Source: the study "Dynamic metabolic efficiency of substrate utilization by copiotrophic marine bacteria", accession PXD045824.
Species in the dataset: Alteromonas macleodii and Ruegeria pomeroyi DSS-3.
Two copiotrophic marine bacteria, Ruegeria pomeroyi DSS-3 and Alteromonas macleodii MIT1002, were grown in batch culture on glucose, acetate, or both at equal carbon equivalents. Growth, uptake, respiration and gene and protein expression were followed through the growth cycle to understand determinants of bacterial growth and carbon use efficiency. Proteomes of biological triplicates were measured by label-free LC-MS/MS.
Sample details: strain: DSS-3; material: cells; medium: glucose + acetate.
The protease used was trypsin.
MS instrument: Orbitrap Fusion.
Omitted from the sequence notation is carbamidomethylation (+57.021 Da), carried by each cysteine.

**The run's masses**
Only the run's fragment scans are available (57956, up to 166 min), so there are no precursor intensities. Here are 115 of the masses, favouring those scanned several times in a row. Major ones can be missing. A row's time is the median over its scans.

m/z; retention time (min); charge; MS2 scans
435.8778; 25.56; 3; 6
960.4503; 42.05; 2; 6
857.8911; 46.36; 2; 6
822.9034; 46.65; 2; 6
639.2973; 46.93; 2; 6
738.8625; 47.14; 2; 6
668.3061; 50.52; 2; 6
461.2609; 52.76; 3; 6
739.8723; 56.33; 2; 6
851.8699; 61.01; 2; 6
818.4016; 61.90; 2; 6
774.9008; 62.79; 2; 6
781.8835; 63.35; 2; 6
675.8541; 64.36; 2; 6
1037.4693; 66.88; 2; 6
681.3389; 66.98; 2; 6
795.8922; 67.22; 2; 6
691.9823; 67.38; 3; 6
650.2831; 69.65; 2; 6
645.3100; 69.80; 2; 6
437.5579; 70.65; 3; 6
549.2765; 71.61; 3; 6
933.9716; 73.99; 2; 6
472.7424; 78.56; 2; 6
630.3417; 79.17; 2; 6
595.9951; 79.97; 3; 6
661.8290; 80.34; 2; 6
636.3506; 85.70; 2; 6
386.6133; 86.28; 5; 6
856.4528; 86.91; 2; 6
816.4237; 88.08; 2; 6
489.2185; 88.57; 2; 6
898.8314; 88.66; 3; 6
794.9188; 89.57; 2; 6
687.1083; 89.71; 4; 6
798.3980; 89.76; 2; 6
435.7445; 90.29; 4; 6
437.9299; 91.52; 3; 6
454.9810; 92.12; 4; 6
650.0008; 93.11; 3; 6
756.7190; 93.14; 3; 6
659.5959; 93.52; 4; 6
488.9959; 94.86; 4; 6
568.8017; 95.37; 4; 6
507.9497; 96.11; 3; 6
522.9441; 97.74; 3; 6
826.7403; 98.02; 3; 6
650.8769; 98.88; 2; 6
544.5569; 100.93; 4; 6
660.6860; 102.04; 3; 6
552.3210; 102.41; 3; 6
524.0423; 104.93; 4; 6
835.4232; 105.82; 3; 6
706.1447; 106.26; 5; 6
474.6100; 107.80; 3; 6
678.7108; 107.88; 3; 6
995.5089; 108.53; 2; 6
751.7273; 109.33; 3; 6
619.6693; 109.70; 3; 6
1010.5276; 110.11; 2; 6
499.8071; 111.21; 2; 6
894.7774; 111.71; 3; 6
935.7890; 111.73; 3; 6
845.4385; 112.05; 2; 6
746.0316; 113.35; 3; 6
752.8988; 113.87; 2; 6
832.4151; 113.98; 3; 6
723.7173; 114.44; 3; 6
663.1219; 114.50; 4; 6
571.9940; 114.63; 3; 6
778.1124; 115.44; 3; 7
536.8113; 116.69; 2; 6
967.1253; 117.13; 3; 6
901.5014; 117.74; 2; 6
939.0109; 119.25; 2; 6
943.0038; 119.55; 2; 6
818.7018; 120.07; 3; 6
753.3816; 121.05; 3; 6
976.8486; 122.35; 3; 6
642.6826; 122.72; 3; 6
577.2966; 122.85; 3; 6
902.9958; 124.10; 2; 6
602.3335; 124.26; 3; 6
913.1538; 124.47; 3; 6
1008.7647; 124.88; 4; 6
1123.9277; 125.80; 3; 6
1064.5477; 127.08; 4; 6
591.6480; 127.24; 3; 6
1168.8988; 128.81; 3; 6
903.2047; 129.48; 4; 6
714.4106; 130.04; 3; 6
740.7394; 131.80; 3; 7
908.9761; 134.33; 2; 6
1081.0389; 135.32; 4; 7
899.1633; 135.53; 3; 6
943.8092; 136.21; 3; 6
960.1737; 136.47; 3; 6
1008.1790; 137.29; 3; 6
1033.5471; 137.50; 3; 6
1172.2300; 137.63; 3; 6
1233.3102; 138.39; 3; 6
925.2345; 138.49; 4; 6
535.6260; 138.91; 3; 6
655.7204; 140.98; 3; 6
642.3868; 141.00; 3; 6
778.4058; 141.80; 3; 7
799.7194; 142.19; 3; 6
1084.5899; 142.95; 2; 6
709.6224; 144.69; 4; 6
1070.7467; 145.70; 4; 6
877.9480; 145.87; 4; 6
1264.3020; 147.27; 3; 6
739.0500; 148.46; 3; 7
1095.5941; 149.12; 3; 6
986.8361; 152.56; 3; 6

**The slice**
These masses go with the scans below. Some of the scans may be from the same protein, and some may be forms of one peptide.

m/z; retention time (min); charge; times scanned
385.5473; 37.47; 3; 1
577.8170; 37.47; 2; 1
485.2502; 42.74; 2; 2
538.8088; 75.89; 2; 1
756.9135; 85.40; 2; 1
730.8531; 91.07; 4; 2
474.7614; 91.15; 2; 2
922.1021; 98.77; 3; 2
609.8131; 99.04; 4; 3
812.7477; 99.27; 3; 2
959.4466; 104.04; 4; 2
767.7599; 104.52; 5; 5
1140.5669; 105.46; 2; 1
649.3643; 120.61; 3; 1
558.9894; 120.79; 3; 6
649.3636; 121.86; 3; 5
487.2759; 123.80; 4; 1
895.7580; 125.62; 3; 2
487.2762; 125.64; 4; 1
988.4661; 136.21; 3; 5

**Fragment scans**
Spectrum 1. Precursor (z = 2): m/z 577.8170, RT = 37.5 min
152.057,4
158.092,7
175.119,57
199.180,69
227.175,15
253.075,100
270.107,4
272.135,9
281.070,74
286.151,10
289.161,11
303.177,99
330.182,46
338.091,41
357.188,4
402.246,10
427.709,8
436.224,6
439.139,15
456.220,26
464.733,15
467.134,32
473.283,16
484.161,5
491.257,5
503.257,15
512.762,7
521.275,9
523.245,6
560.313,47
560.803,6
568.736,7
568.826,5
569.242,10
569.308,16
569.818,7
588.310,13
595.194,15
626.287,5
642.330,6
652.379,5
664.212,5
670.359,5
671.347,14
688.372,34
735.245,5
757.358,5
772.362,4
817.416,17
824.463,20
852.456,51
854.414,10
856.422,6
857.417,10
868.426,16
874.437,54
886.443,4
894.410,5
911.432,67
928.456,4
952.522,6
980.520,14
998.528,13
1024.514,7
What each peak is: y1 = 175.119, y2 = 303.177, y4 = 503.257, y5++ = 330.182, y7++ = 436.224, y8 = 928.456, y8++ = 464.733, y9++ = 521.275, b2 = 227.175, b6 = 652.379, b8 = 852.456, b9 = 980.520, y1-NH3 = 158.092, y2-NH3 = 286.151, y5-NH3 = 642.330, y6-NH3 = 757.358, y7-NH3 = 854.414, y7-NH3++ = 427.709, y8-NH3 = 911.432, y8-NH3++ = 456.220, y9-NH3 = 1024.514, y9-NH3++ = 512.762, a2 = 199.180, a8 = 824.463, a9 = 952.522, p-NH3++ = 569.308, internal-GPD = 270.107, internal-DR = 272.135, internal-RAE = 357.188
Assignment: LIGPDRAEQR
Probability correct: 0.99
Source protein: Aminotransferase, class V (SPO1916, Q5LS54)

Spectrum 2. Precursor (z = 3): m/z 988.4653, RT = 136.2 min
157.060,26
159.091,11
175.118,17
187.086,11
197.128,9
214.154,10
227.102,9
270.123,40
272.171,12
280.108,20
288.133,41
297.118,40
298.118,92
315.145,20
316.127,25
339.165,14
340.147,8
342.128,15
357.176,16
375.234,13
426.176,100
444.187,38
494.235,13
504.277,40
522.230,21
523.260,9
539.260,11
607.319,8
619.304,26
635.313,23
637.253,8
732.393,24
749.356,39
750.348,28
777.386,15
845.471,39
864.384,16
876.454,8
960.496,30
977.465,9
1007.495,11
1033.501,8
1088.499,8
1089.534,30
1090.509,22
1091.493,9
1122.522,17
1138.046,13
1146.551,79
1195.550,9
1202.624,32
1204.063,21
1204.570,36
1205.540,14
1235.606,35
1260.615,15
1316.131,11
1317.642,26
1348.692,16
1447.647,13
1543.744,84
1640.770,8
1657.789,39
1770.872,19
What each peak is: y1 = 175.118, y3 = 375.234, y4 = 504.277, y5 = 619.304, y6 = 732.393, y7 = 845.471, y8 = 960.496, y9 = 1089.534, y10 = 1202.624, y11 = 1317.642, y13 = 1543.744, y14 = 1657.789, y15 = 1770.872, y18++ = 1033.501, y20++ = 1146.551, y21++ = 1204.063, y22++ = 1260.615, b2 = 316.127, b3 = 444.187, y14-NH3 = 1640.770, y20-NH3++ = 1138.046, y21-NH3++ = 1195.550, y23-NH3++ = 1316.131, b2-H2O = 298.118, b3-H2O = 426.176, b4-H2O = 539.260, b13-H2O++ = 750.348, a2 = 288.133, internal-PE = 227.102, internal-WQ = 315.145, internal-DPE = 342.128, internal-QID = 357.176, internal-PETGH = 522.230, internal-PETGHL = 635.313, imm. W = 159.091, y21++ iso1 = 1204.570
Assignment: EWQIDPETGHLNPEDLEDLLDETVR
Probability correct: 0.99
Source protein: Aminotransferase, class V (SPO1916, Q5LS54)

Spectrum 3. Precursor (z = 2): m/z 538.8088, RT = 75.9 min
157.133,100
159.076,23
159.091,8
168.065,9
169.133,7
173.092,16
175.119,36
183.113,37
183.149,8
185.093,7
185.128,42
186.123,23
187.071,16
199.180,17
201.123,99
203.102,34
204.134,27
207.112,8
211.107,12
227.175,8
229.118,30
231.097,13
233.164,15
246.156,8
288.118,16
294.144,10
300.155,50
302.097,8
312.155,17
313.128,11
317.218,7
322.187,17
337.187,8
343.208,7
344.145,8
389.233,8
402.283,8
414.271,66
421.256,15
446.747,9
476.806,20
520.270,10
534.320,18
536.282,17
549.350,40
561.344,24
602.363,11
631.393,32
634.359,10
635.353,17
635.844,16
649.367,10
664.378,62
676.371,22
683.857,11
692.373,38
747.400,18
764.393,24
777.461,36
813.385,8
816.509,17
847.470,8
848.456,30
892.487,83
What each peak is: y3 = 402.283, y4 = 549.350, y5 = 664.378, y6 = 777.461, y6++ = 389.233, y7 = 892.487, y7++ = 446.747, b2 = 185.128, b3 = 300.155, a2 = 157.133, internal-DID = 344.145
Assignment: ALDIDFVRK
Probability correct: 0.99
Source protein: Aminotransferase, class V (SPO1916, Q5LS54)

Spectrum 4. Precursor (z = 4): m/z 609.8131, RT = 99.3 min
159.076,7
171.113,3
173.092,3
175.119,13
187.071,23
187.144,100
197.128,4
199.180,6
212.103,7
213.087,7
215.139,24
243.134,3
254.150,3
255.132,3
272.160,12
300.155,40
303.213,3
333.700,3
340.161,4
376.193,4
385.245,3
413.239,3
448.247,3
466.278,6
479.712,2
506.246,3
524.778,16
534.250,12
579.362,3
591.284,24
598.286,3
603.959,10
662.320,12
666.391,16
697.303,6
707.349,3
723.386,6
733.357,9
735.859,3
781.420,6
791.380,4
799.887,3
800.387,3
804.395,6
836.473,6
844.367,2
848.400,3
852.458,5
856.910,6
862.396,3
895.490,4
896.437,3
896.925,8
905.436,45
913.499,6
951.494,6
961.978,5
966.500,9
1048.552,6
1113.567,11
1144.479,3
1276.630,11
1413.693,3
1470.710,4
What each peak is: y1 = 175.119, y2 = 303.213, y3 = 466.278, y4 = 579.362, y5 = 666.391, y5++ = 333.700, y6 = 781.420, y7 = 852.458, y8 = 966.500, y9 = 1113.567, y10 = 1276.630, y11 = 1413.693, y11++ = 707.349, y13++ = 799.887, y14++ = 856.910, y15++ = 905.436, y15+++ = 603.959, y16++ = 961.978, b2 = 215.139, b3 = 272.160, y13-NH3++ = 791.380, y14-NH3++ = 848.400, y15-H2O++ = 896.437, y15-NH3++ = 896.925, b2-H2O = 197.128, b3-H2O = 254.150, a2 = 187.144, internal-GE-CO = 159.076, internal-LG = 171.113, internal-GE = 187.071, internal-PN = 212.103, internal-EL = 243.134, internal-LGE = 300.155, internal-PNQ = 340.161, internal-LGEL = 413.239, internal-PNQGHY = 697.303, y13++ iso1 = 800.387
Assignment: TLGELLPNQGHYFNADSLYKR
Probability correct: 0.98
Source protein: Aminotransferase, class V (SPO1916, Q5LS54)

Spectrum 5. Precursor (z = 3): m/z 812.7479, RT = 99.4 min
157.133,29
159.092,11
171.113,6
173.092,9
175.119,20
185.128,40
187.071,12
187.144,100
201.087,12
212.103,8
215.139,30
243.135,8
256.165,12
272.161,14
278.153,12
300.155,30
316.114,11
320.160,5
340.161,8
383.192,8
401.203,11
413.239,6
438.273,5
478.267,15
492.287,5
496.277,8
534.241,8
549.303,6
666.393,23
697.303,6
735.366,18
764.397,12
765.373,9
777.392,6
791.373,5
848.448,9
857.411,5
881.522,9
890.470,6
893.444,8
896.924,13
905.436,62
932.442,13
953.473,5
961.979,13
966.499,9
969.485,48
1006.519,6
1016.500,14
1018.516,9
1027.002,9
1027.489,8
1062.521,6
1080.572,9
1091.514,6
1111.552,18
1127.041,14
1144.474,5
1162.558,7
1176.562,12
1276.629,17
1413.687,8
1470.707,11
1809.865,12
The same neutral mass as scan 4, at another charge and at about the same time. The peaks in common include scan 4's b3, y1, y5, y8, y10, y11, y15++ and y16++.
What each peak is: y1 = 175.119, y5 = 666.393, y8 = 966.499, y10 = 1276.629, y11 = 1413.687, y12 = 1470.707, y15 = 1809.865, y15++ = 905.436, y16++ = 961.979, y17++ = 1018.516, y19++ = 1111.552, b2 = 215.139, b3 = 272.161, b4 = 401.203, y6-NH3 = 764.397, y13-NH3++ = 791.373, y15-NH3++ = 896.924, y16-NH3++ = 953.473, b4-H2O = 383.192, b5-H2O = 496.277, b10-NH3 = 1006.519, a2 = 187.144, internal-LG = 171.113, internal-GE = 187.071, internal-PN = 212.103, internal-EL = 243.135, internal-LGE = 300.155, internal-PNQ = 340.161, internal-LGEL = 413.239, internal-LLPN = 438.273, internal-PNQGH = 534.241, internal-PNQGHY = 697.303
Assignment: TLGELLPNQGHYFNADSLYKR
Probability correct: 0.99
Source protein: Aminotransferase, class V (SPO1916, Q5LS54)
Likely interfering peptide: NTQGFTHMGGEGANWIGEAPFSK/3 at m/z 812.71, with y4 = 478.267, y5 = 549.303, y7 = 735.366, y8 = 848.448

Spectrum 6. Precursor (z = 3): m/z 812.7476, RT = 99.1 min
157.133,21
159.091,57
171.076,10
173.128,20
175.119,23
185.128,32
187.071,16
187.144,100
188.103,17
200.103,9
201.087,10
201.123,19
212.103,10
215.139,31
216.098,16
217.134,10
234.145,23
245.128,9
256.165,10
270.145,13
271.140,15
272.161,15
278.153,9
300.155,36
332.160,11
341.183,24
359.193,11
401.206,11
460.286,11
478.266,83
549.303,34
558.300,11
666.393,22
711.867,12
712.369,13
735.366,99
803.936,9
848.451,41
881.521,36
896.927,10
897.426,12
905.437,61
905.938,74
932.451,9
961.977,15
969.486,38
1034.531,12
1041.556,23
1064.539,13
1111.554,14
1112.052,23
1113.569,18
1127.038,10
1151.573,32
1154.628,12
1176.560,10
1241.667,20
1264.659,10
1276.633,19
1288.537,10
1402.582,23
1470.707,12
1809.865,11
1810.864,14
The same precursor as scan 5 and at about the same time. Shared peaks include that scan's y1, y5, y10, y12, y15, y15++, y16++ and y19++.
What each peak is: y1 = 175.119, y5 = 666.393, y9 = 1113.569, y10 = 1276.633, y12 = 1470.707, y15 = 1809.865, y15++ = 905.437, y16++ = 961.977, y19++ = 1111.554, b2 = 215.139, b3 = 272.161, b4 = 401.206, y15-NH3++ = 896.927, a2 = 187.144, internal-LGE = 300.155, y15-NH3++ iso1 = 897.426, y15++ iso1 = 905.938, y19++ iso1 = 1112.052, y15 iso1 = 1810.864
Assignment: TLGELLPNQGHYFNADSLYKR
Probability correct: 0.99
Source protein: Aminotransferase, class V (SPO1916, Q5LS54)
Likely interfering peptide: NTQGFTHMGGEGANWIGEAPFSK/3 at m/z 812.71, with b2 = 216.098, y2 = 234.145, y4 = 478.266, y5 = 549.303, y7 = 735.366, y8 = 848.451, y9 = 1034.531, b13 = 1288.537, b14 = 1402.582

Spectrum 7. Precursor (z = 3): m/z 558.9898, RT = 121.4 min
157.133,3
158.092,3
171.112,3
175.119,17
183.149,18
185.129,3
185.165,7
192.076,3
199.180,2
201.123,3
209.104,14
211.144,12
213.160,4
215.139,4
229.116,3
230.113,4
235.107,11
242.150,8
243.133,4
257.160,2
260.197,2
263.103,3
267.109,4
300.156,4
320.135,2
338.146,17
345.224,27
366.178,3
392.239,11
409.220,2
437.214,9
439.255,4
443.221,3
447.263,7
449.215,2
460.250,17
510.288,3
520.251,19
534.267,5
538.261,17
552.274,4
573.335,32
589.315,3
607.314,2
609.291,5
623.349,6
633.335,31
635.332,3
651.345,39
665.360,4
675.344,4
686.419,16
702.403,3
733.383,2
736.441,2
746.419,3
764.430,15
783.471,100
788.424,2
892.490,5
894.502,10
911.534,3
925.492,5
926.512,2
What each peak is: y1 = 175.119, y3 = 345.224, y4 = 460.250, y5 = 573.335, y6 = 686.419, y7 = 783.471, y7++ = 392.239, y8 = 911.534, b2 = 209.104, b3 = 338.146, b4 = 437.214, b5 = 538.261, b6 = 651.345, b7 = 764.430, b8 = 892.490, y1-NH3 = 158.092, y2-NH3 = 257.160, y4-NH3 = 443.221, y8-NH3 = 894.502, y8-H2O++ = 447.263, b3-H2O = 320.135, b5-H2O = 520.251, b6-H2O = 633.335, b7-H2O = 746.419, a4 = 409.220, a6 = 623.349, internal-AV = 171.112, internal-PL-CO = 183.149, internal-VT = 201.123, internal-PL = 211.144, internal-TL = 215.139, internal-LQ = 242.150, internal-HE = 267.109, internal-LDA = 300.156, internal-HEV = 366.178, internal-PLLD = 439.255
Assignment: AHEVTLLQPLLDAVR
Probability correct: 0.99
Source protein: Aminotransferase, class V (SPO1916, Q5LS54)

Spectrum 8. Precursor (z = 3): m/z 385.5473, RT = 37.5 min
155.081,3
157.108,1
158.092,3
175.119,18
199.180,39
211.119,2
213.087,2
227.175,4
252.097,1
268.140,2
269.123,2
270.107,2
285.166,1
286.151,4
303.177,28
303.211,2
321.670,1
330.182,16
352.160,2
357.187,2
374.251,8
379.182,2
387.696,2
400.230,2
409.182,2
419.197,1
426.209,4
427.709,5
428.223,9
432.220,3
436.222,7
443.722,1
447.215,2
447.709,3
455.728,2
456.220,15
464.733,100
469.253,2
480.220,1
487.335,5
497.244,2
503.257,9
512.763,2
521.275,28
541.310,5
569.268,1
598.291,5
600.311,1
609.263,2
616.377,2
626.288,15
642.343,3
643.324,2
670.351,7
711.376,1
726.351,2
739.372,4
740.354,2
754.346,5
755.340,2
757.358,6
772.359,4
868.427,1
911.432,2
The same neutral mass as scan 1, at another charge and at about the same time. Shared peaks include that scan's b2, y1, y2, y4, y5++, y7++, y8++ and y9++.
What each peak is: y1 = 175.119, y2 = 303.177, y3 = 432.220, y4 = 503.257, y5++ = 330.182, y6++ = 387.696, y7++ = 436.222, y8++ = 464.733, y9++ = 521.275, b2 = 227.175, y1-H2O = 157.108, y1-NH3 = 158.092, y2-H2O = 285.166, y2-NH3 = 286.151, y5-NH3++ = 321.670, y6-NH3 = 757.358, y6-NH3++ = 379.182, y7-NH3++ = 427.709, y8-NH3 = 911.432, y8-H2O++ = 455.728, y8-NH3++ = 456.220, y9-NH3++ = 512.763, a2 = 199.180, internal-GP = 155.081, internal-PD = 213.087, internal-GPD = 270.107, internal-RAE = 357.187, internal-GPDR = 426.209, internal-PDRAE = 569.268
Assignment: LIGPDRAEQR
Probability correct: 0.99
Source protein: Aminotransferase, class V (SPO1916, Q5LS54)

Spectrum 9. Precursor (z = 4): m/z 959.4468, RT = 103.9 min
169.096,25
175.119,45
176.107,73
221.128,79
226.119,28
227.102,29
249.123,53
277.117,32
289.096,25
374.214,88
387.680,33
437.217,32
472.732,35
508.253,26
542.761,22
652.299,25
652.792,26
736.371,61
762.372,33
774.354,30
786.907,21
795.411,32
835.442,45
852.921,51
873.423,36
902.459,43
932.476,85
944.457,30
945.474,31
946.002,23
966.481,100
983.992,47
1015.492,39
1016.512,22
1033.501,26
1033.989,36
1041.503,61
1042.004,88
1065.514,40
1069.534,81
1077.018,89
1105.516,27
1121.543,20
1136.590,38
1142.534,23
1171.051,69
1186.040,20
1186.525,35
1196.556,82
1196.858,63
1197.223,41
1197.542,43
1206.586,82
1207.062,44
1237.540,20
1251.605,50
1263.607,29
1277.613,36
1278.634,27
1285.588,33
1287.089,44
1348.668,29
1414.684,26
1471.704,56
What each peak is: y1 = 175.119, y4 = 374.214, y8 = 762.372, y10 = 932.476, y11 = 1069.534, y12 = 1206.586, y14 = 1348.668, y16++ = 795.411, y17++ = 852.921, y18++ = 902.459, y19++ = 983.992, y20++ = 1041.503, y21++ = 1077.018, y22++ = 1142.534, y23++ = 1171.051, b2 = 249.123, b11 = 1121.543, b13 = 1263.607, a2 = 221.128, internal-PAG = 226.119, internal-CAG = 289.096, y20++ iso1 = 1042.004
Assignment: FTPAGPDHAQVAACAGMADYVDQLAAHHGITATDAAGR
Probability correct: 0.99
Source protein: Aminotransferase, class V (SPO1916, Q5LS54)

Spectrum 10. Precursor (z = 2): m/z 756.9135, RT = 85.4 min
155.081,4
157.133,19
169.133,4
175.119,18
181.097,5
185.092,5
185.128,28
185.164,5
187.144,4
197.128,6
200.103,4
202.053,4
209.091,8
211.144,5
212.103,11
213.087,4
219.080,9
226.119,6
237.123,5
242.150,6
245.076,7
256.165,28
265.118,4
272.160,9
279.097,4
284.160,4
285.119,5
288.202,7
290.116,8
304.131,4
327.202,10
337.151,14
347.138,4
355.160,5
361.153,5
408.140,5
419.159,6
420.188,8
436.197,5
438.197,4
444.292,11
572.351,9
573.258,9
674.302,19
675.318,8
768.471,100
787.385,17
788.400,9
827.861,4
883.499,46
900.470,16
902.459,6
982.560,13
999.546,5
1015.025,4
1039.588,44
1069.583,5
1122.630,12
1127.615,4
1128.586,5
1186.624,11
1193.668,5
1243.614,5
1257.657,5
What each peak is: y1 = 175.119, y2 = 288.202, y4 = 444.292, y5 = 572.351, y7 = 768.471, y8 = 883.499, y9 = 982.560, y10 = 1039.588, y11 = 1186.624, y12 = 1257.657, b2 = 185.128, b3 = 256.165, b4 = 327.202, y11-CH4SO = 1122.630, y12-CH4SO = 1193.668, a2 = 157.133, internal-PV-CO = 169.133, internal-DP-CO = 185.092, internal-PV = 197.128, internal-DP = 213.087, internal-AM(ox) = 219.080, internal-AAM(ox) = 290.116, internal-M(ox)GV = 304.131, internal-AAM(ox)G = 347.138, internal-M(ox)GVD = 419.159
Assignment: ALAAM(ox)GVDPVQGVLR
Probability correct: 0.99
Source protein: Aminotransferase, class V (SPO1916, Q5LS54)
Likely interfering peptide: EPQTYEDYDEVIITHTCR/3 at m/z 757.01, with b3 = 355.160, y3 = 436.197, y4 = 573.258, y5 = 674.302, y6 = 787.385, y7 = 900.470, y9 = 1128.586, y10 = 1243.614

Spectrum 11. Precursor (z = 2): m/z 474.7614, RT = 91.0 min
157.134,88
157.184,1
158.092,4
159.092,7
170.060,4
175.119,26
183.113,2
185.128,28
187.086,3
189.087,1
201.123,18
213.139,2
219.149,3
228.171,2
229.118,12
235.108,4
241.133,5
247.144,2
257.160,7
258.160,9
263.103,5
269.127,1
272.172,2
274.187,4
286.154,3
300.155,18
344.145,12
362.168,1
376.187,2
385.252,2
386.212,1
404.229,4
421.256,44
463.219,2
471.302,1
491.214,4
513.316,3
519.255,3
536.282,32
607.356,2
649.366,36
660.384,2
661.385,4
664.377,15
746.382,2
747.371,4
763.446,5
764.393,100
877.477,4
Against scan 3, this peptide measures about 128.09 Da lighter. The peaks in common include that scan's b2 and b3. Moved by the same mass: scan 3's y3 to 274.187 (y2 here), y4 to 421.256 (y3 here), y5 to 536.282 (y4 here), y6 to 649.366 (y5 here), y7 to 764.393 (y6 here).
What each peak is: y1 = 175.119, y2 = 274.187, y3 = 421.256, y4 = 536.282, y5 = 649.366, y6 = 764.393, y7 = 877.477, b2 = 185.128, b3 = 300.155, y1-NH3 = 158.092, y2-NH3 = 257.160, y3-NH3 = 404.229, y4-NH3 = 519.255, y6-H2O = 746.382, y6-NH3 = 747.371, a2 = 157.134, internal-LD-CO = 201.123, internal-FV-CO = 219.149, internal-LD = 229.118, internal-DF-CO = 235.108, internal-FV = 247.144, internal-DF = 263.103, internal-DID = 344.145, internal-DFV = 362.168, internal-IDF = 376.187, internal-DIDF = 491.214
Assignment: ALDIDFVR
Probability correct: 0.99
Source protein: Aminotransferase, class V (SPO1916, Q5LS54)

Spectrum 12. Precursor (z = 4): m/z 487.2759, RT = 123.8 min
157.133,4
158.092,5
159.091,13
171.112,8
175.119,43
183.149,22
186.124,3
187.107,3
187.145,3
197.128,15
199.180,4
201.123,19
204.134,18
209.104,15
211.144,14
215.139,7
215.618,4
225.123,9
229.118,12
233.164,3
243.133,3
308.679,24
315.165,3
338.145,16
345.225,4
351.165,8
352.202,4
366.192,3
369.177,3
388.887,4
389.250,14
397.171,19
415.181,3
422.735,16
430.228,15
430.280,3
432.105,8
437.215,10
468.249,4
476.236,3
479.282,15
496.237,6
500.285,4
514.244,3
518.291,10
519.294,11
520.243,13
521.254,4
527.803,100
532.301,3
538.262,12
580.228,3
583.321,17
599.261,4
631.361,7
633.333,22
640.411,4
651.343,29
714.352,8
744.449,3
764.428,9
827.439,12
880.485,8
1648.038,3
Compared with scan 7, the neutral mass is about 271.13 Da heavier. Shared peaks include scan 7's b2, b3, b4, b5, b6, b7 and y1. Moved by the same mass, divided by the ion's charge: that scan's y7++ to 527.803 (y9++ here).
What each peak is: y1 = 175.119, y5++ = 308.679, y6++ = 366.192, y7++ = 422.735, y9++ = 527.803, y9+++ = 352.202, b2 = 209.104, b3 = 338.145, b4 = 437.215, b5 = 538.262, b6 = 651.343, b7 = 764.428, y1-NH3 = 158.092, y6-NH3 = 714.352, y7-NH3 = 827.439, y9-NH3++ = 519.294, y10-NH3++ = 583.321, b6-H2O = 633.333, internal-AV = 171.112, internal-PL-CO = 183.149, internal-TL-CO = 187.145, internal-TL-H2O = 197.128, internal-VT = 201.123, internal-PL = 211.144, internal-TL = 215.139, internal-EV = 229.118
Assignment: AHEVTLLQPLLDAVRDR
Probability correct: 0.99
Source protein: Aminotransferase, class V (SPO1916, Q5LS54)

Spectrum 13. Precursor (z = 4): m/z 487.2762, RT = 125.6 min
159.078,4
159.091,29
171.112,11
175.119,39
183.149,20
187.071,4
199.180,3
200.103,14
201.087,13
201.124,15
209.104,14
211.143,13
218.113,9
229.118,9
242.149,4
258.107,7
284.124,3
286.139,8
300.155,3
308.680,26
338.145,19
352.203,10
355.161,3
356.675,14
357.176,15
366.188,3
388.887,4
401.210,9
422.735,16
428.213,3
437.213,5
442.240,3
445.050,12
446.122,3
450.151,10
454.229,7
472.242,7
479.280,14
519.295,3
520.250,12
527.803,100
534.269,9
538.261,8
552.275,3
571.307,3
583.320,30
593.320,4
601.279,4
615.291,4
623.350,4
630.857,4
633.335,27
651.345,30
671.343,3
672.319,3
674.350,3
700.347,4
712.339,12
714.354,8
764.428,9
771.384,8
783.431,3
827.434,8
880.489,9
The same precursor as scan 12, but 2 min later. Shared peaks include scan 12's b5, b6, b7, y1, y5++, y7++, y9++ and y9+++.
What each peak is: y1 = 175.119, y5++ = 308.680, y7++ = 422.735, y8++ = 479.280, y9++ = 527.803, y9+++ = 352.203, b2 = 209.104, b3 = 338.145, b4 = 437.213, b5 = 538.261, b6 = 651.345, b7 = 764.428, y6-NH3 = 714.354, y7-NH3 = 827.434, y9-NH3++ = 519.295, y10-NH3++ = 583.320, b5-H2O = 520.250, b6-H2O = 633.335, a6 = 623.350, internal-DA-CO = 159.078, internal-AV = 171.112, internal-PL-CO = 183.149, internal-DA = 187.071, internal-VT = 201.124, internal-PL = 211.143, internal-EV = 229.118, internal-LQ = 242.149, internal-DAV = 286.139, internal-LDA = 300.155, internal-DAVR = 442.240
Assignment: AHEVTLLQPLLDAVRDR
Probability correct: 0.99
Source protein: Aminotransferase, class V (SPO1916, Q5LS54)

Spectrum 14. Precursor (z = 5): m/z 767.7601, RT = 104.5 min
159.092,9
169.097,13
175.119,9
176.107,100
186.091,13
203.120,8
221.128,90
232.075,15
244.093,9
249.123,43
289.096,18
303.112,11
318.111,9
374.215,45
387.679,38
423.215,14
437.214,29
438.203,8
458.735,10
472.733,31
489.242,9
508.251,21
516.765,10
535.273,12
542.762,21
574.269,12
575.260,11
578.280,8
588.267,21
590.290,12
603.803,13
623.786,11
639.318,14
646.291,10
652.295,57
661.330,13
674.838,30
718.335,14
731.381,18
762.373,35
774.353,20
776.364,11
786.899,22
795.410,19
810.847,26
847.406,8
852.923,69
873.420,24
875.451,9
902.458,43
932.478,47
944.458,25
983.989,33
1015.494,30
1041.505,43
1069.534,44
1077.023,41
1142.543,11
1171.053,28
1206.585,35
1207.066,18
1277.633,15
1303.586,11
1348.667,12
The same neutral mass as scan 9, in a different charge state. Shared peaks include that scan's y16++, y17++, y18++, y19++, y20++, y21++, y22++ and y23++.
What each peak is: y1 = 175.119, y4 = 374.215, y5 = 489.242, y6 = 590.290, y7 = 661.330, y8 = 762.373, y9 = 875.451, y10 = 932.478, y11 = 1069.534, y11++ = 535.273, y12 = 1206.585, y12++ = 603.803, y13 = 1277.633, y13++ = 639.318, y14 = 1348.667, y14++ = 674.838, y15++ = 731.381, y16++ = 795.410, y17++ = 852.923, y18++ = 902.458, y19++ = 983.989, y20++ = 1041.505, y21++ = 1077.023, y22++ = 1142.543, y23++ = 1171.053, b2 = 249.123, y16-NH3++ = 786.899, a2 = 221.128, internal-PA = 169.097, internal-AC = 232.075, internal-DQ = 244.093, internal-CAG = 289.096, internal-AAC = 303.112, internal-MAD = 318.111, internal-PAGPDH = 575.260
Assignment: FTPAGPDHAQVAACAGMADYVDQLAAHHGITATDAAGR
Probability correct: 0.99
Source protein: Aminotransferase, class V (SPO1916, Q5LS54)

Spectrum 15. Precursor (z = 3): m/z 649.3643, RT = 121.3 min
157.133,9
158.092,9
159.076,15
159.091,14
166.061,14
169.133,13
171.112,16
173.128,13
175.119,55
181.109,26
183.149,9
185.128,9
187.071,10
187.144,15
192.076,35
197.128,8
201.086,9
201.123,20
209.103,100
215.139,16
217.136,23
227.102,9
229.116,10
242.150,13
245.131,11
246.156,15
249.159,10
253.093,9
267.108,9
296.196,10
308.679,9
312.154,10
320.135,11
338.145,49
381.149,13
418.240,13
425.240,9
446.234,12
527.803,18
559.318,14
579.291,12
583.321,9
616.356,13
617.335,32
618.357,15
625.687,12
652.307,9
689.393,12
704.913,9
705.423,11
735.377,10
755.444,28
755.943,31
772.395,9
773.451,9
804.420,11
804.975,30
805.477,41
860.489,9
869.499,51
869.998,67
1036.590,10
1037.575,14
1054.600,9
Same neutral mass as scan 12, in a different charge state, but 3 min earlier. The peaks in common include that scan's b2, b3, y1, y5++ and y9++.
What each peak is: y1 = 175.119, y5 = 616.356, y5++ = 308.679, y9 = 1054.600, y9++ = 527.803, y12++ = 704.913, y13++ = 755.444, y14++ = 804.975, y15++ = 869.499, y16+++ = 625.687, b2 = 209.103, b3 = 338.145, y1-NH3 = 158.092, y9-H2O = 1036.590, y9-NH3 = 1037.575, y10-NH3++ = 583.321, y15-H2O++ = 860.489, b3-H2O = 320.135, a2 = 181.109, y13++ iso1 = 755.943, y14++ iso1 = 805.477, y15++ iso1 = 869.998
Assignment: AHEVTLLQPLLDAVRDR
Probability correct: 0.90
Source protein: Aminotransferase, class V (SPO1916, Q5LS54)

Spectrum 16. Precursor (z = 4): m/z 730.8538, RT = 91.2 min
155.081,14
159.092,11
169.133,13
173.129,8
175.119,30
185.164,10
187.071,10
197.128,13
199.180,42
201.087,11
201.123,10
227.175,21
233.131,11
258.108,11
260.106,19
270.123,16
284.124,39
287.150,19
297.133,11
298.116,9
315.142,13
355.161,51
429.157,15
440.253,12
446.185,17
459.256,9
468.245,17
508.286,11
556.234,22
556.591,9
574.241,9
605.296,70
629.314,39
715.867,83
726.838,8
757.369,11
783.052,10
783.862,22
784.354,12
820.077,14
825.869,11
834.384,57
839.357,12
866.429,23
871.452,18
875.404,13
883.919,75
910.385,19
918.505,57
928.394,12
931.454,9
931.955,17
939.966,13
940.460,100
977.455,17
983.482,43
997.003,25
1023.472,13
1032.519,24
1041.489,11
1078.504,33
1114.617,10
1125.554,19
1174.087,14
What each peak is: y1 = 175.119, y10++ = 605.296, y12++ = 726.838, y13++ = 783.862, y14++ = 834.384, y14+++ = 556.591, y15++ = 883.919, y16++ = 940.460, y17++ = 997.003, y18++ = 1032.519, y20++ = 1125.554, y21++ = 1174.087, y21+++ = 783.052, y24+++ = 931.454, b2 = 315.142, b3 = 446.185, b4 = 574.241, b8 = 928.394, b9 = 1041.489, y14-NH3++ = 825.869, y15-NH3++ = 875.404, y16-NH3++ = 931.955, b2-H2O = 297.133, b2-NH3 = 298.116, b3-NH3 = 429.157, b4-H2O = 556.234, b7-H2O = 839.357, b8-H2O = 910.385, b9-H2O = 1023.472, a2 = 287.150, internal-PG = 155.081, internal-VT-CO = 173.129, internal-GE = 187.071, internal-II-CO = 199.180, internal-EA = 201.087, internal-VT = 201.123, internal-II = 227.175, internal-GEA = 258.108, internal-MQ = 260.106, internal-PGE = 284.124, internal-PGEA = 355.161, internal-PGEAI = 468.245, imm. W = 159.092
Assignment: QWMQPGEAIIVTNQDHEANSGPWRR
Probability correct: 0.99
Source protein: Aminotransferase, class V (SPO1916, Q5LS54)

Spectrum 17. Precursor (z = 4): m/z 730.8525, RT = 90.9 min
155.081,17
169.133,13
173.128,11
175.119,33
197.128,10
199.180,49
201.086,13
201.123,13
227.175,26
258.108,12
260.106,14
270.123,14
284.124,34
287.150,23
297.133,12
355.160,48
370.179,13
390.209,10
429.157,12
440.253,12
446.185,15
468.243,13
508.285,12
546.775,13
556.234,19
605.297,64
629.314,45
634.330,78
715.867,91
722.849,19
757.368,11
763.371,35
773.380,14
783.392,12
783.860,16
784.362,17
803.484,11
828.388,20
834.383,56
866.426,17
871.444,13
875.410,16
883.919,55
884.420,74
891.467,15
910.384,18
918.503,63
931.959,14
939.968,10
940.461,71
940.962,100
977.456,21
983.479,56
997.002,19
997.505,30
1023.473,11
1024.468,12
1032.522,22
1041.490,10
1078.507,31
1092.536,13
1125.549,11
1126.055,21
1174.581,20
Same precursor as scan 16 and at about the same time. Recurring here: scan 16's y10++, y13++, y14++, y15++, y16++, y17++, y18++ and y20++.
What each peak is: y1 = 175.119, y10++ = 605.297, y13++ = 783.860, y14++ = 834.383, y15++ = 883.919, y16++ = 940.461, y17++ = 997.002, y18++ = 1032.522, y20++ = 1125.549, b3 = 446.185, b9 = 1041.490, y15-NH3++ = 875.410, b2-H2O = 297.133, b3-NH3 = 429.157, b4-H2O = 556.234, b8-H2O = 910.384, b9-H2O = 1023.473, a2 = 287.150, internal-GEA = 258.108, internal-PGE = 284.124, internal-PGEA = 355.160, internal-PGEAI = 468.243, y13++ iso1 = 784.362, y15++ iso1 = 884.420, y16++ iso1 = 940.962, y17++ iso1 = 997.505, b9-H2O iso1 = 1024.468, y20++ iso1 = 1126.055
Assignment: QWMQPGEAIIVTNQDHEANSGPWRR
Probability correct: 0.90
Source protein: Aminotransferase, class V (SPO1916, Q5LS54)

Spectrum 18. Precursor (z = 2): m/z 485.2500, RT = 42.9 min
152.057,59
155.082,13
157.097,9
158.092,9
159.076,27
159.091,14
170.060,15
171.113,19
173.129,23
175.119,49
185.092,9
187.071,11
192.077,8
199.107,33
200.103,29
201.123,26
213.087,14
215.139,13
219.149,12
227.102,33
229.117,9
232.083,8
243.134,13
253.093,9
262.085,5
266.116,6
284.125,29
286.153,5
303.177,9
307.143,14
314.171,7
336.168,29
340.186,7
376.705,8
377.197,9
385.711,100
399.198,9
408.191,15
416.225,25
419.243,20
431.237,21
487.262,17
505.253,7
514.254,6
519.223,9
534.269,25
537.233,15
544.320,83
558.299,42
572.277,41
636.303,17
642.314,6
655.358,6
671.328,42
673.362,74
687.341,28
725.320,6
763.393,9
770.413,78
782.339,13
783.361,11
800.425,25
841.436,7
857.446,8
What each peak is: y1 = 175.119, y3 = 419.243, y4 = 534.269, y5 = 671.328, y5++ = 336.168, y7 = 841.436, b3 = 200.103, y1-NH3 = 158.092
Assignment: GAAVHDLMR
Probability correct: 0.99
Source protein: Aminotransferase, class V (SPO1916, Q5LS54)
Likely interfering peptide: LSPELQQR/2 at m/z 485.77, with b2 = 201.123, y2 = 303.177, y3 = 431.237, y4 = 544.320, y5 = 673.362, y6 = 770.413, y7 = 857.446

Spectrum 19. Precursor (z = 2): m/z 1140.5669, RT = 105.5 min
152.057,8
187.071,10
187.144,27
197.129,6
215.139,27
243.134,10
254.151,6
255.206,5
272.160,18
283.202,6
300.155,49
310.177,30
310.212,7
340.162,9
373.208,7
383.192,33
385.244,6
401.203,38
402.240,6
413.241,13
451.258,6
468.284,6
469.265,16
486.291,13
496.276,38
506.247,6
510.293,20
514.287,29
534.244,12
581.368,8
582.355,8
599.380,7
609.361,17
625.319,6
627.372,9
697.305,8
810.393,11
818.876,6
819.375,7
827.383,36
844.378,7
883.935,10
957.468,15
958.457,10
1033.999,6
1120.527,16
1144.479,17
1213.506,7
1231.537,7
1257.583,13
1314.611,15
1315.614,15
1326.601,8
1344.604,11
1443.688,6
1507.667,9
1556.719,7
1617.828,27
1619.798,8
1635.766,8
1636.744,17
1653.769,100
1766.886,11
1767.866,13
Relative to scan 6, this peptide measures about 156.10 Da lighter. Recurring here: that scan's b2, b3 and b4. Moved by the same mass: scan 6's y5 to 510.293 (y4 here), y9 to 957.468 (y8 here), y10 to 1120.527 (y9 here), y12 to 1314.611 (y11 here), y15 to 1653.769 (y14 here).
What each peak is: y2 = 310.177, y4 = 510.293, y5 = 625.319, y7 = 810.393, y8 = 957.468, y9 = 1120.527, y10 = 1257.583, y11 = 1314.611, y13 = 1556.719, y14 = 1653.769, y14++ = 827.383, y15++ = 883.935, b2 = 215.139, b3 = 272.160, b4 = 401.203, b5 = 514.287, b6 = 627.372, y14-H2O = 1635.766, y14-NH3 = 1636.744, y14-NH3++ = 818.876, b2-H2O = 197.129, b3-H2O = 254.151, b4-H2O = 383.192, b5-H2O = 496.276, b6-H2O = 609.361, a2 = 187.144, a4 = 373.208, a5 = 486.291, a6 = 599.380, internal-GE = 187.071, internal-EL = 243.134, internal-LGE = 300.155, internal-PNQ = 340.162, internal-LGEL = 413.241, internal-PNQGH = 534.244, internal-PNQGHY = 697.305, y14-NH3++ iso1 = 819.375, y11 iso1 = 1315.614
Assignment: TLGELLPNQGHYFNADSLYK
Probability correct: 0.99
Source protein: Aminotransferase, class V (SPO1916, Q5LS54)

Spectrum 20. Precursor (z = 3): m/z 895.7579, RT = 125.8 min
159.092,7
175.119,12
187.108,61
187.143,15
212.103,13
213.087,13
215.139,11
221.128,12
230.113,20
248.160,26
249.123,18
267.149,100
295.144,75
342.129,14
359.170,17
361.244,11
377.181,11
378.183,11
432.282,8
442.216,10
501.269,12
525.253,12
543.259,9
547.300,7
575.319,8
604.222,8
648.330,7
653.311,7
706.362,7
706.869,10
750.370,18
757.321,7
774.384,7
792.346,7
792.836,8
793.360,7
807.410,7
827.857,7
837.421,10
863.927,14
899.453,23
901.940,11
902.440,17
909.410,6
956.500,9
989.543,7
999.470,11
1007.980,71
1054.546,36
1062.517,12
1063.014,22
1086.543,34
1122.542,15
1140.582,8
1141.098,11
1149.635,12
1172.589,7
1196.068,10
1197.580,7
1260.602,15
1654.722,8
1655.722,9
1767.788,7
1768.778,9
What each peak is: y2 = 248.160, y3 = 361.244, y4 = 432.282, y10 = 1149.635, y10++ = 575.319, y12++ = 706.362, y14++ = 837.421, y15++ = 901.940, y17++ = 1007.980, y19++ = 1122.542, y20++ = 1196.068, b2 = 295.144, b3 = 442.216, b4 = 543.259, y17-NH3++ = 999.470, y18-H2O++ = 1063.014, y21-H2O++ = 1260.602, b4-H2O = 525.253, b5-H2O = 653.311, b6-H2O = 750.370, a2 = 267.149, internal-LT-CO = 187.143, internal-TQ-H2O = 212.103, internal-PD = 213.087, internal-LT = 215.139, internal-FT-CO = 221.128, internal-TQ = 230.113, internal-FT = 249.123, internal-PDE = 342.129, internal-FTQ-H2O = 359.170, internal-FTQ = 377.181, internal-PDEFD = 604.222, y12++ iso1 = 706.869, y15++ iso1 = 902.440
Assignment: FFFTQPDEFDFDNRFTQAALTK
Probability correct: 0.99
Source protein: Adenylate/guanylate cyclase (SPO3450, Q5LMW2)

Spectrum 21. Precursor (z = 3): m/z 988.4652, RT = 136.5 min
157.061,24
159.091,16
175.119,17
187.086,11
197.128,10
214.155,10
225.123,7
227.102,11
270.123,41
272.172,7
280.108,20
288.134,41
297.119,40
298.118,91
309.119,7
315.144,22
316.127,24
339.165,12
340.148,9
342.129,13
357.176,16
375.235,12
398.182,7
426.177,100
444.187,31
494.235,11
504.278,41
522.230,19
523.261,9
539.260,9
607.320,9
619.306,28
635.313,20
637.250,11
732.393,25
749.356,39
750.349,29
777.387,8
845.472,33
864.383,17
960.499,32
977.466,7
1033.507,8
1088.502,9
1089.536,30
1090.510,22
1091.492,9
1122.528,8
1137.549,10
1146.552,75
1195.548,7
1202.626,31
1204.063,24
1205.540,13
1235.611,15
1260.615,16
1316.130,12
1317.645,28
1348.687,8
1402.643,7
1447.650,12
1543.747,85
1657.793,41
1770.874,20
Same precursor as scan 2 and at about the same time. Shared peaks include scan 2's y11, y13, y14, y15, y18++, y20++, y21++ and y22++.
What each peak is: y1 = 175.119, y3 = 375.235, y4 = 504.278, y5 = 619.306, y6 = 732.393, y7 = 845.472, y8 = 960.499, y9 = 1089.536, y10 = 1202.626, y11 = 1317.645, y13 = 1543.747, y14 = 1657.793, y15 = 1770.874, y18++ = 1033.507, y20++ = 1146.552, y21++ = 1204.063, y22++ = 1260.615, b2 = 316.127, b3 = 444.187, y20-H2O++ = 1137.549, y21-NH3++ = 1195.548, y23-NH3++ = 1316.130, b2-H2O = 298.118, b3-H2O = 426.177, b4-H2O = 539.260, b12-H2O = 1402.643, b13-H2O++ = 750.349, a2 = 288.134, internal-PE = 227.102, internal-WQ = 315.144, internal-DPE = 342.129, internal-QID = 357.176, internal-PETGH = 522.230, internal-PETGHL = 635.313, imm. W = 159.091
Assignment: EWQIDPETGHLNPEDLEDLLDETVR
Probability correct: 0.99
Source protein: Aminotransferase, class V (SPO1916, Q5LS54)

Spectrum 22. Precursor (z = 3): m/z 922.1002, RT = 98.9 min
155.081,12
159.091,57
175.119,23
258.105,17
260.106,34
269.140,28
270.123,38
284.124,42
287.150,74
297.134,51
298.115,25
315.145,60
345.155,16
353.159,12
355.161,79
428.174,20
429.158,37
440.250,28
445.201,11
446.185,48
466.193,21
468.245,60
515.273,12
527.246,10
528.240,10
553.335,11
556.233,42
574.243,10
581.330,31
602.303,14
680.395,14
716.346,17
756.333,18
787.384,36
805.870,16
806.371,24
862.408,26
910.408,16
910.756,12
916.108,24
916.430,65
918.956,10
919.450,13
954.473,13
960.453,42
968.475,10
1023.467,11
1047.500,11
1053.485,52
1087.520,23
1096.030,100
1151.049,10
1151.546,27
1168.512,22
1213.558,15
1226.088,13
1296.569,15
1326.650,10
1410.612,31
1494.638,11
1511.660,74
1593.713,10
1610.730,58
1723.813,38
Against scan 17, the neutral mass is about 156.10 Da lighter. Shared peaks include that scan's b3 and y1. Moved by the same mass, divided by the ion's charge: scan 17's y10++ to 527.246 (y9++ here), y14++ to 756.333 (y13++ here), y15++ to 805.870 (y14++ here), y16++ to 862.408 (y15++ here), y17++ to 918.956 (y16++ here).
What each peak is: y1 = 175.119, y4 = 515.273, y5 = 602.303, y6 = 716.346, y7 = 787.384, y8 = 916.430, y9 = 1053.485, y9++ = 527.246, y10 = 1168.512, y11 = 1296.569, y12 = 1410.612, y13 = 1511.660, y13++ = 756.333, y14 = 1610.730, y14++ = 805.870, y15 = 1723.813, y15++ = 862.408, y16++ = 918.956, y17++ = 954.473, y19++ = 1047.500, y20++ = 1096.030, b2 = 315.145, b3 = 446.185, b4 = 574.243, y13-NH3 = 1494.638, y14-NH3 = 1593.713, y20-NH3++ = 1087.520, y21-H2O++ = 1151.049, y21-NH3++ = 1151.546, b2-H2O = 297.134, b2-NH3 = 298.115, b3-H2O = 428.174, b3-NH3 = 429.158, b4-H2O = 556.233, b9-H2O = 1023.467, a2 = 287.150, internal-PG = 155.081, internal-MQ = 260.106, internal-PGE = 284.124, internal-PGEA = 355.161, internal-PGEAI = 468.245, internal-PGEAII = 581.330, imm. W = 159.091, y14++ iso1 = 806.371, y16++ iso1 = 919.450
Assignment: QWMQPGEAIIVTNQDHEANSGPWR
Probability correct: 0.99
Source protein: Aminotransferase, class V (SPO1916, Q5LS54)

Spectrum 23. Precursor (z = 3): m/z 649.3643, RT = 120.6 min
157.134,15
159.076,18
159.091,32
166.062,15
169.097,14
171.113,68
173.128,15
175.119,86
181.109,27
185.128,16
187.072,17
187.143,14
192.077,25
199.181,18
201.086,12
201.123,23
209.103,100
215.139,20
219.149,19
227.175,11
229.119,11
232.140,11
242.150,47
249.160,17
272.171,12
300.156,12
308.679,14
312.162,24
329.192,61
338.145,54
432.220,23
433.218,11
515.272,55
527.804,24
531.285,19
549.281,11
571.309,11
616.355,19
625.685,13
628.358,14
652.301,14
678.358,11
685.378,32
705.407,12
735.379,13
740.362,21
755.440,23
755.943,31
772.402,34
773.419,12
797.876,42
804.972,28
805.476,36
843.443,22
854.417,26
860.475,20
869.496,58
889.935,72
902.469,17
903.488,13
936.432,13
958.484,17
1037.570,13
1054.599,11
The same precursor as scan 15. Shared peaks include that scan's y5, y5++, y9, y9++, y13++, y14++, y15++ and y16+++.
What each peak is: y1 = 175.119, y5 = 616.355, y5++ = 308.679, y9 = 1054.599, y9++ = 527.804, y13++ = 755.440, y14++ = 804.972, y15++ = 869.496, y16+++ = 625.685, b2 = 209.103, b3 = 338.145, y9-NH3 = 1037.570, a2 = 181.109, internal-LDA = 300.156, y13++ iso1 = 755.943, y14++ iso1 = 805.476
Assignment: AHEVTLLQPLLDAVRDR
Probability correct: 0.90
Source protein: Aminotransferase, class V (SPO1916, Q5LS54)

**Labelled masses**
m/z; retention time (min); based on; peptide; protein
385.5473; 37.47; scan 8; LIGPDRAEQR; Aminotransferase, class V (Q5LS54)
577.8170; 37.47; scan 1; LIGPDRAEQR; Aminotransferase, class V (Q5LS54)
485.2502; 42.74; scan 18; GAAVHDLMR; Aminotransferase, class V (Q5LS54)
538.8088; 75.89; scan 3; ALDIDFVRK; Aminotransferase, class V (Q5LS54)
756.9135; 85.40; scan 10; ALAAM(ox)GVDPVQGVLR; Aminotransferase, class V (Q5LS54)
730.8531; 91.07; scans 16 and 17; QWMQPGEAIIVTNQDHEANSGPWRR; Aminotransferase, class V (Q5LS54)
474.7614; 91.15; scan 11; ALDIDFVR; Aminotransferase, class V (Q5LS54)
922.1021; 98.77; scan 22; QWMQPGEAIIVTNQDHEANSGPWR; Aminotransferase, class V (Q5LS54)
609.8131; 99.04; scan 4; TLGELLPNQGHYFNADSLYKR; Aminotransferase, class V (Q5LS54)
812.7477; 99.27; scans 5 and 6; TLGELLPNQGHYFNADSLYKR; Aminotransferase, class V (Q5LS54)
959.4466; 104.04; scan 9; FTPAGPDHAQVAACAGMADYVDQLAAHHGITATDAAGR; Aminotransferase, class V (Q5LS54)
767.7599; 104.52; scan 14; FTPAGPDHAQVAACAGMADYVDQLAAHHGITATDAAGR; Aminotransferase, class V (Q5LS54)
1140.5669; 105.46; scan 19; TLGELLPNQGHYFNADSLYK; Aminotransferase, class V (Q5LS54)
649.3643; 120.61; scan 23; AHEVTLLQPLLDAVRDR; Aminotransferase, class V (Q5LS54)
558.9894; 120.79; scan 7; AHEVTLLQPLLDAVR; Aminotransferase, class V (Q5LS54)
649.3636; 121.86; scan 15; AHEVTLLQPLLDAVRDR; Aminotransferase, class V (Q5LS54)
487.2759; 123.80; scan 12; AHEVTLLQPLLDAVRDR; Aminotransferase, class V (Q5LS54)
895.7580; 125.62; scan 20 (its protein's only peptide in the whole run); FFFTQPDEFDFDNRFTQAALTK; Adenylate/guanylate cyclase (Q5LMW2) (rests on one peptide)
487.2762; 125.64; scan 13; AHEVTLLQPLLDAVRDR; Aminotransferase, class V (Q5LS54)
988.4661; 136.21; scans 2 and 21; EWQIDPETGHLNPEDLEDLLDETVR; Aminotransferase, class V (Q5LS54)

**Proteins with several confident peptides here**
- Scans 1, 2, 3, 4, 5, 6, 7, 8, 9, 10, 11, 12, 13, 14, 15, 16, 17, 18, 19, 21, 22 and 23: 13 peptides of Aminotransferase, class V (SPO1916, Q5LS54). These scans cover residues 2-10, 104-128, 138-162, 236-320, 325-334 and 370-384 of its 407 residues.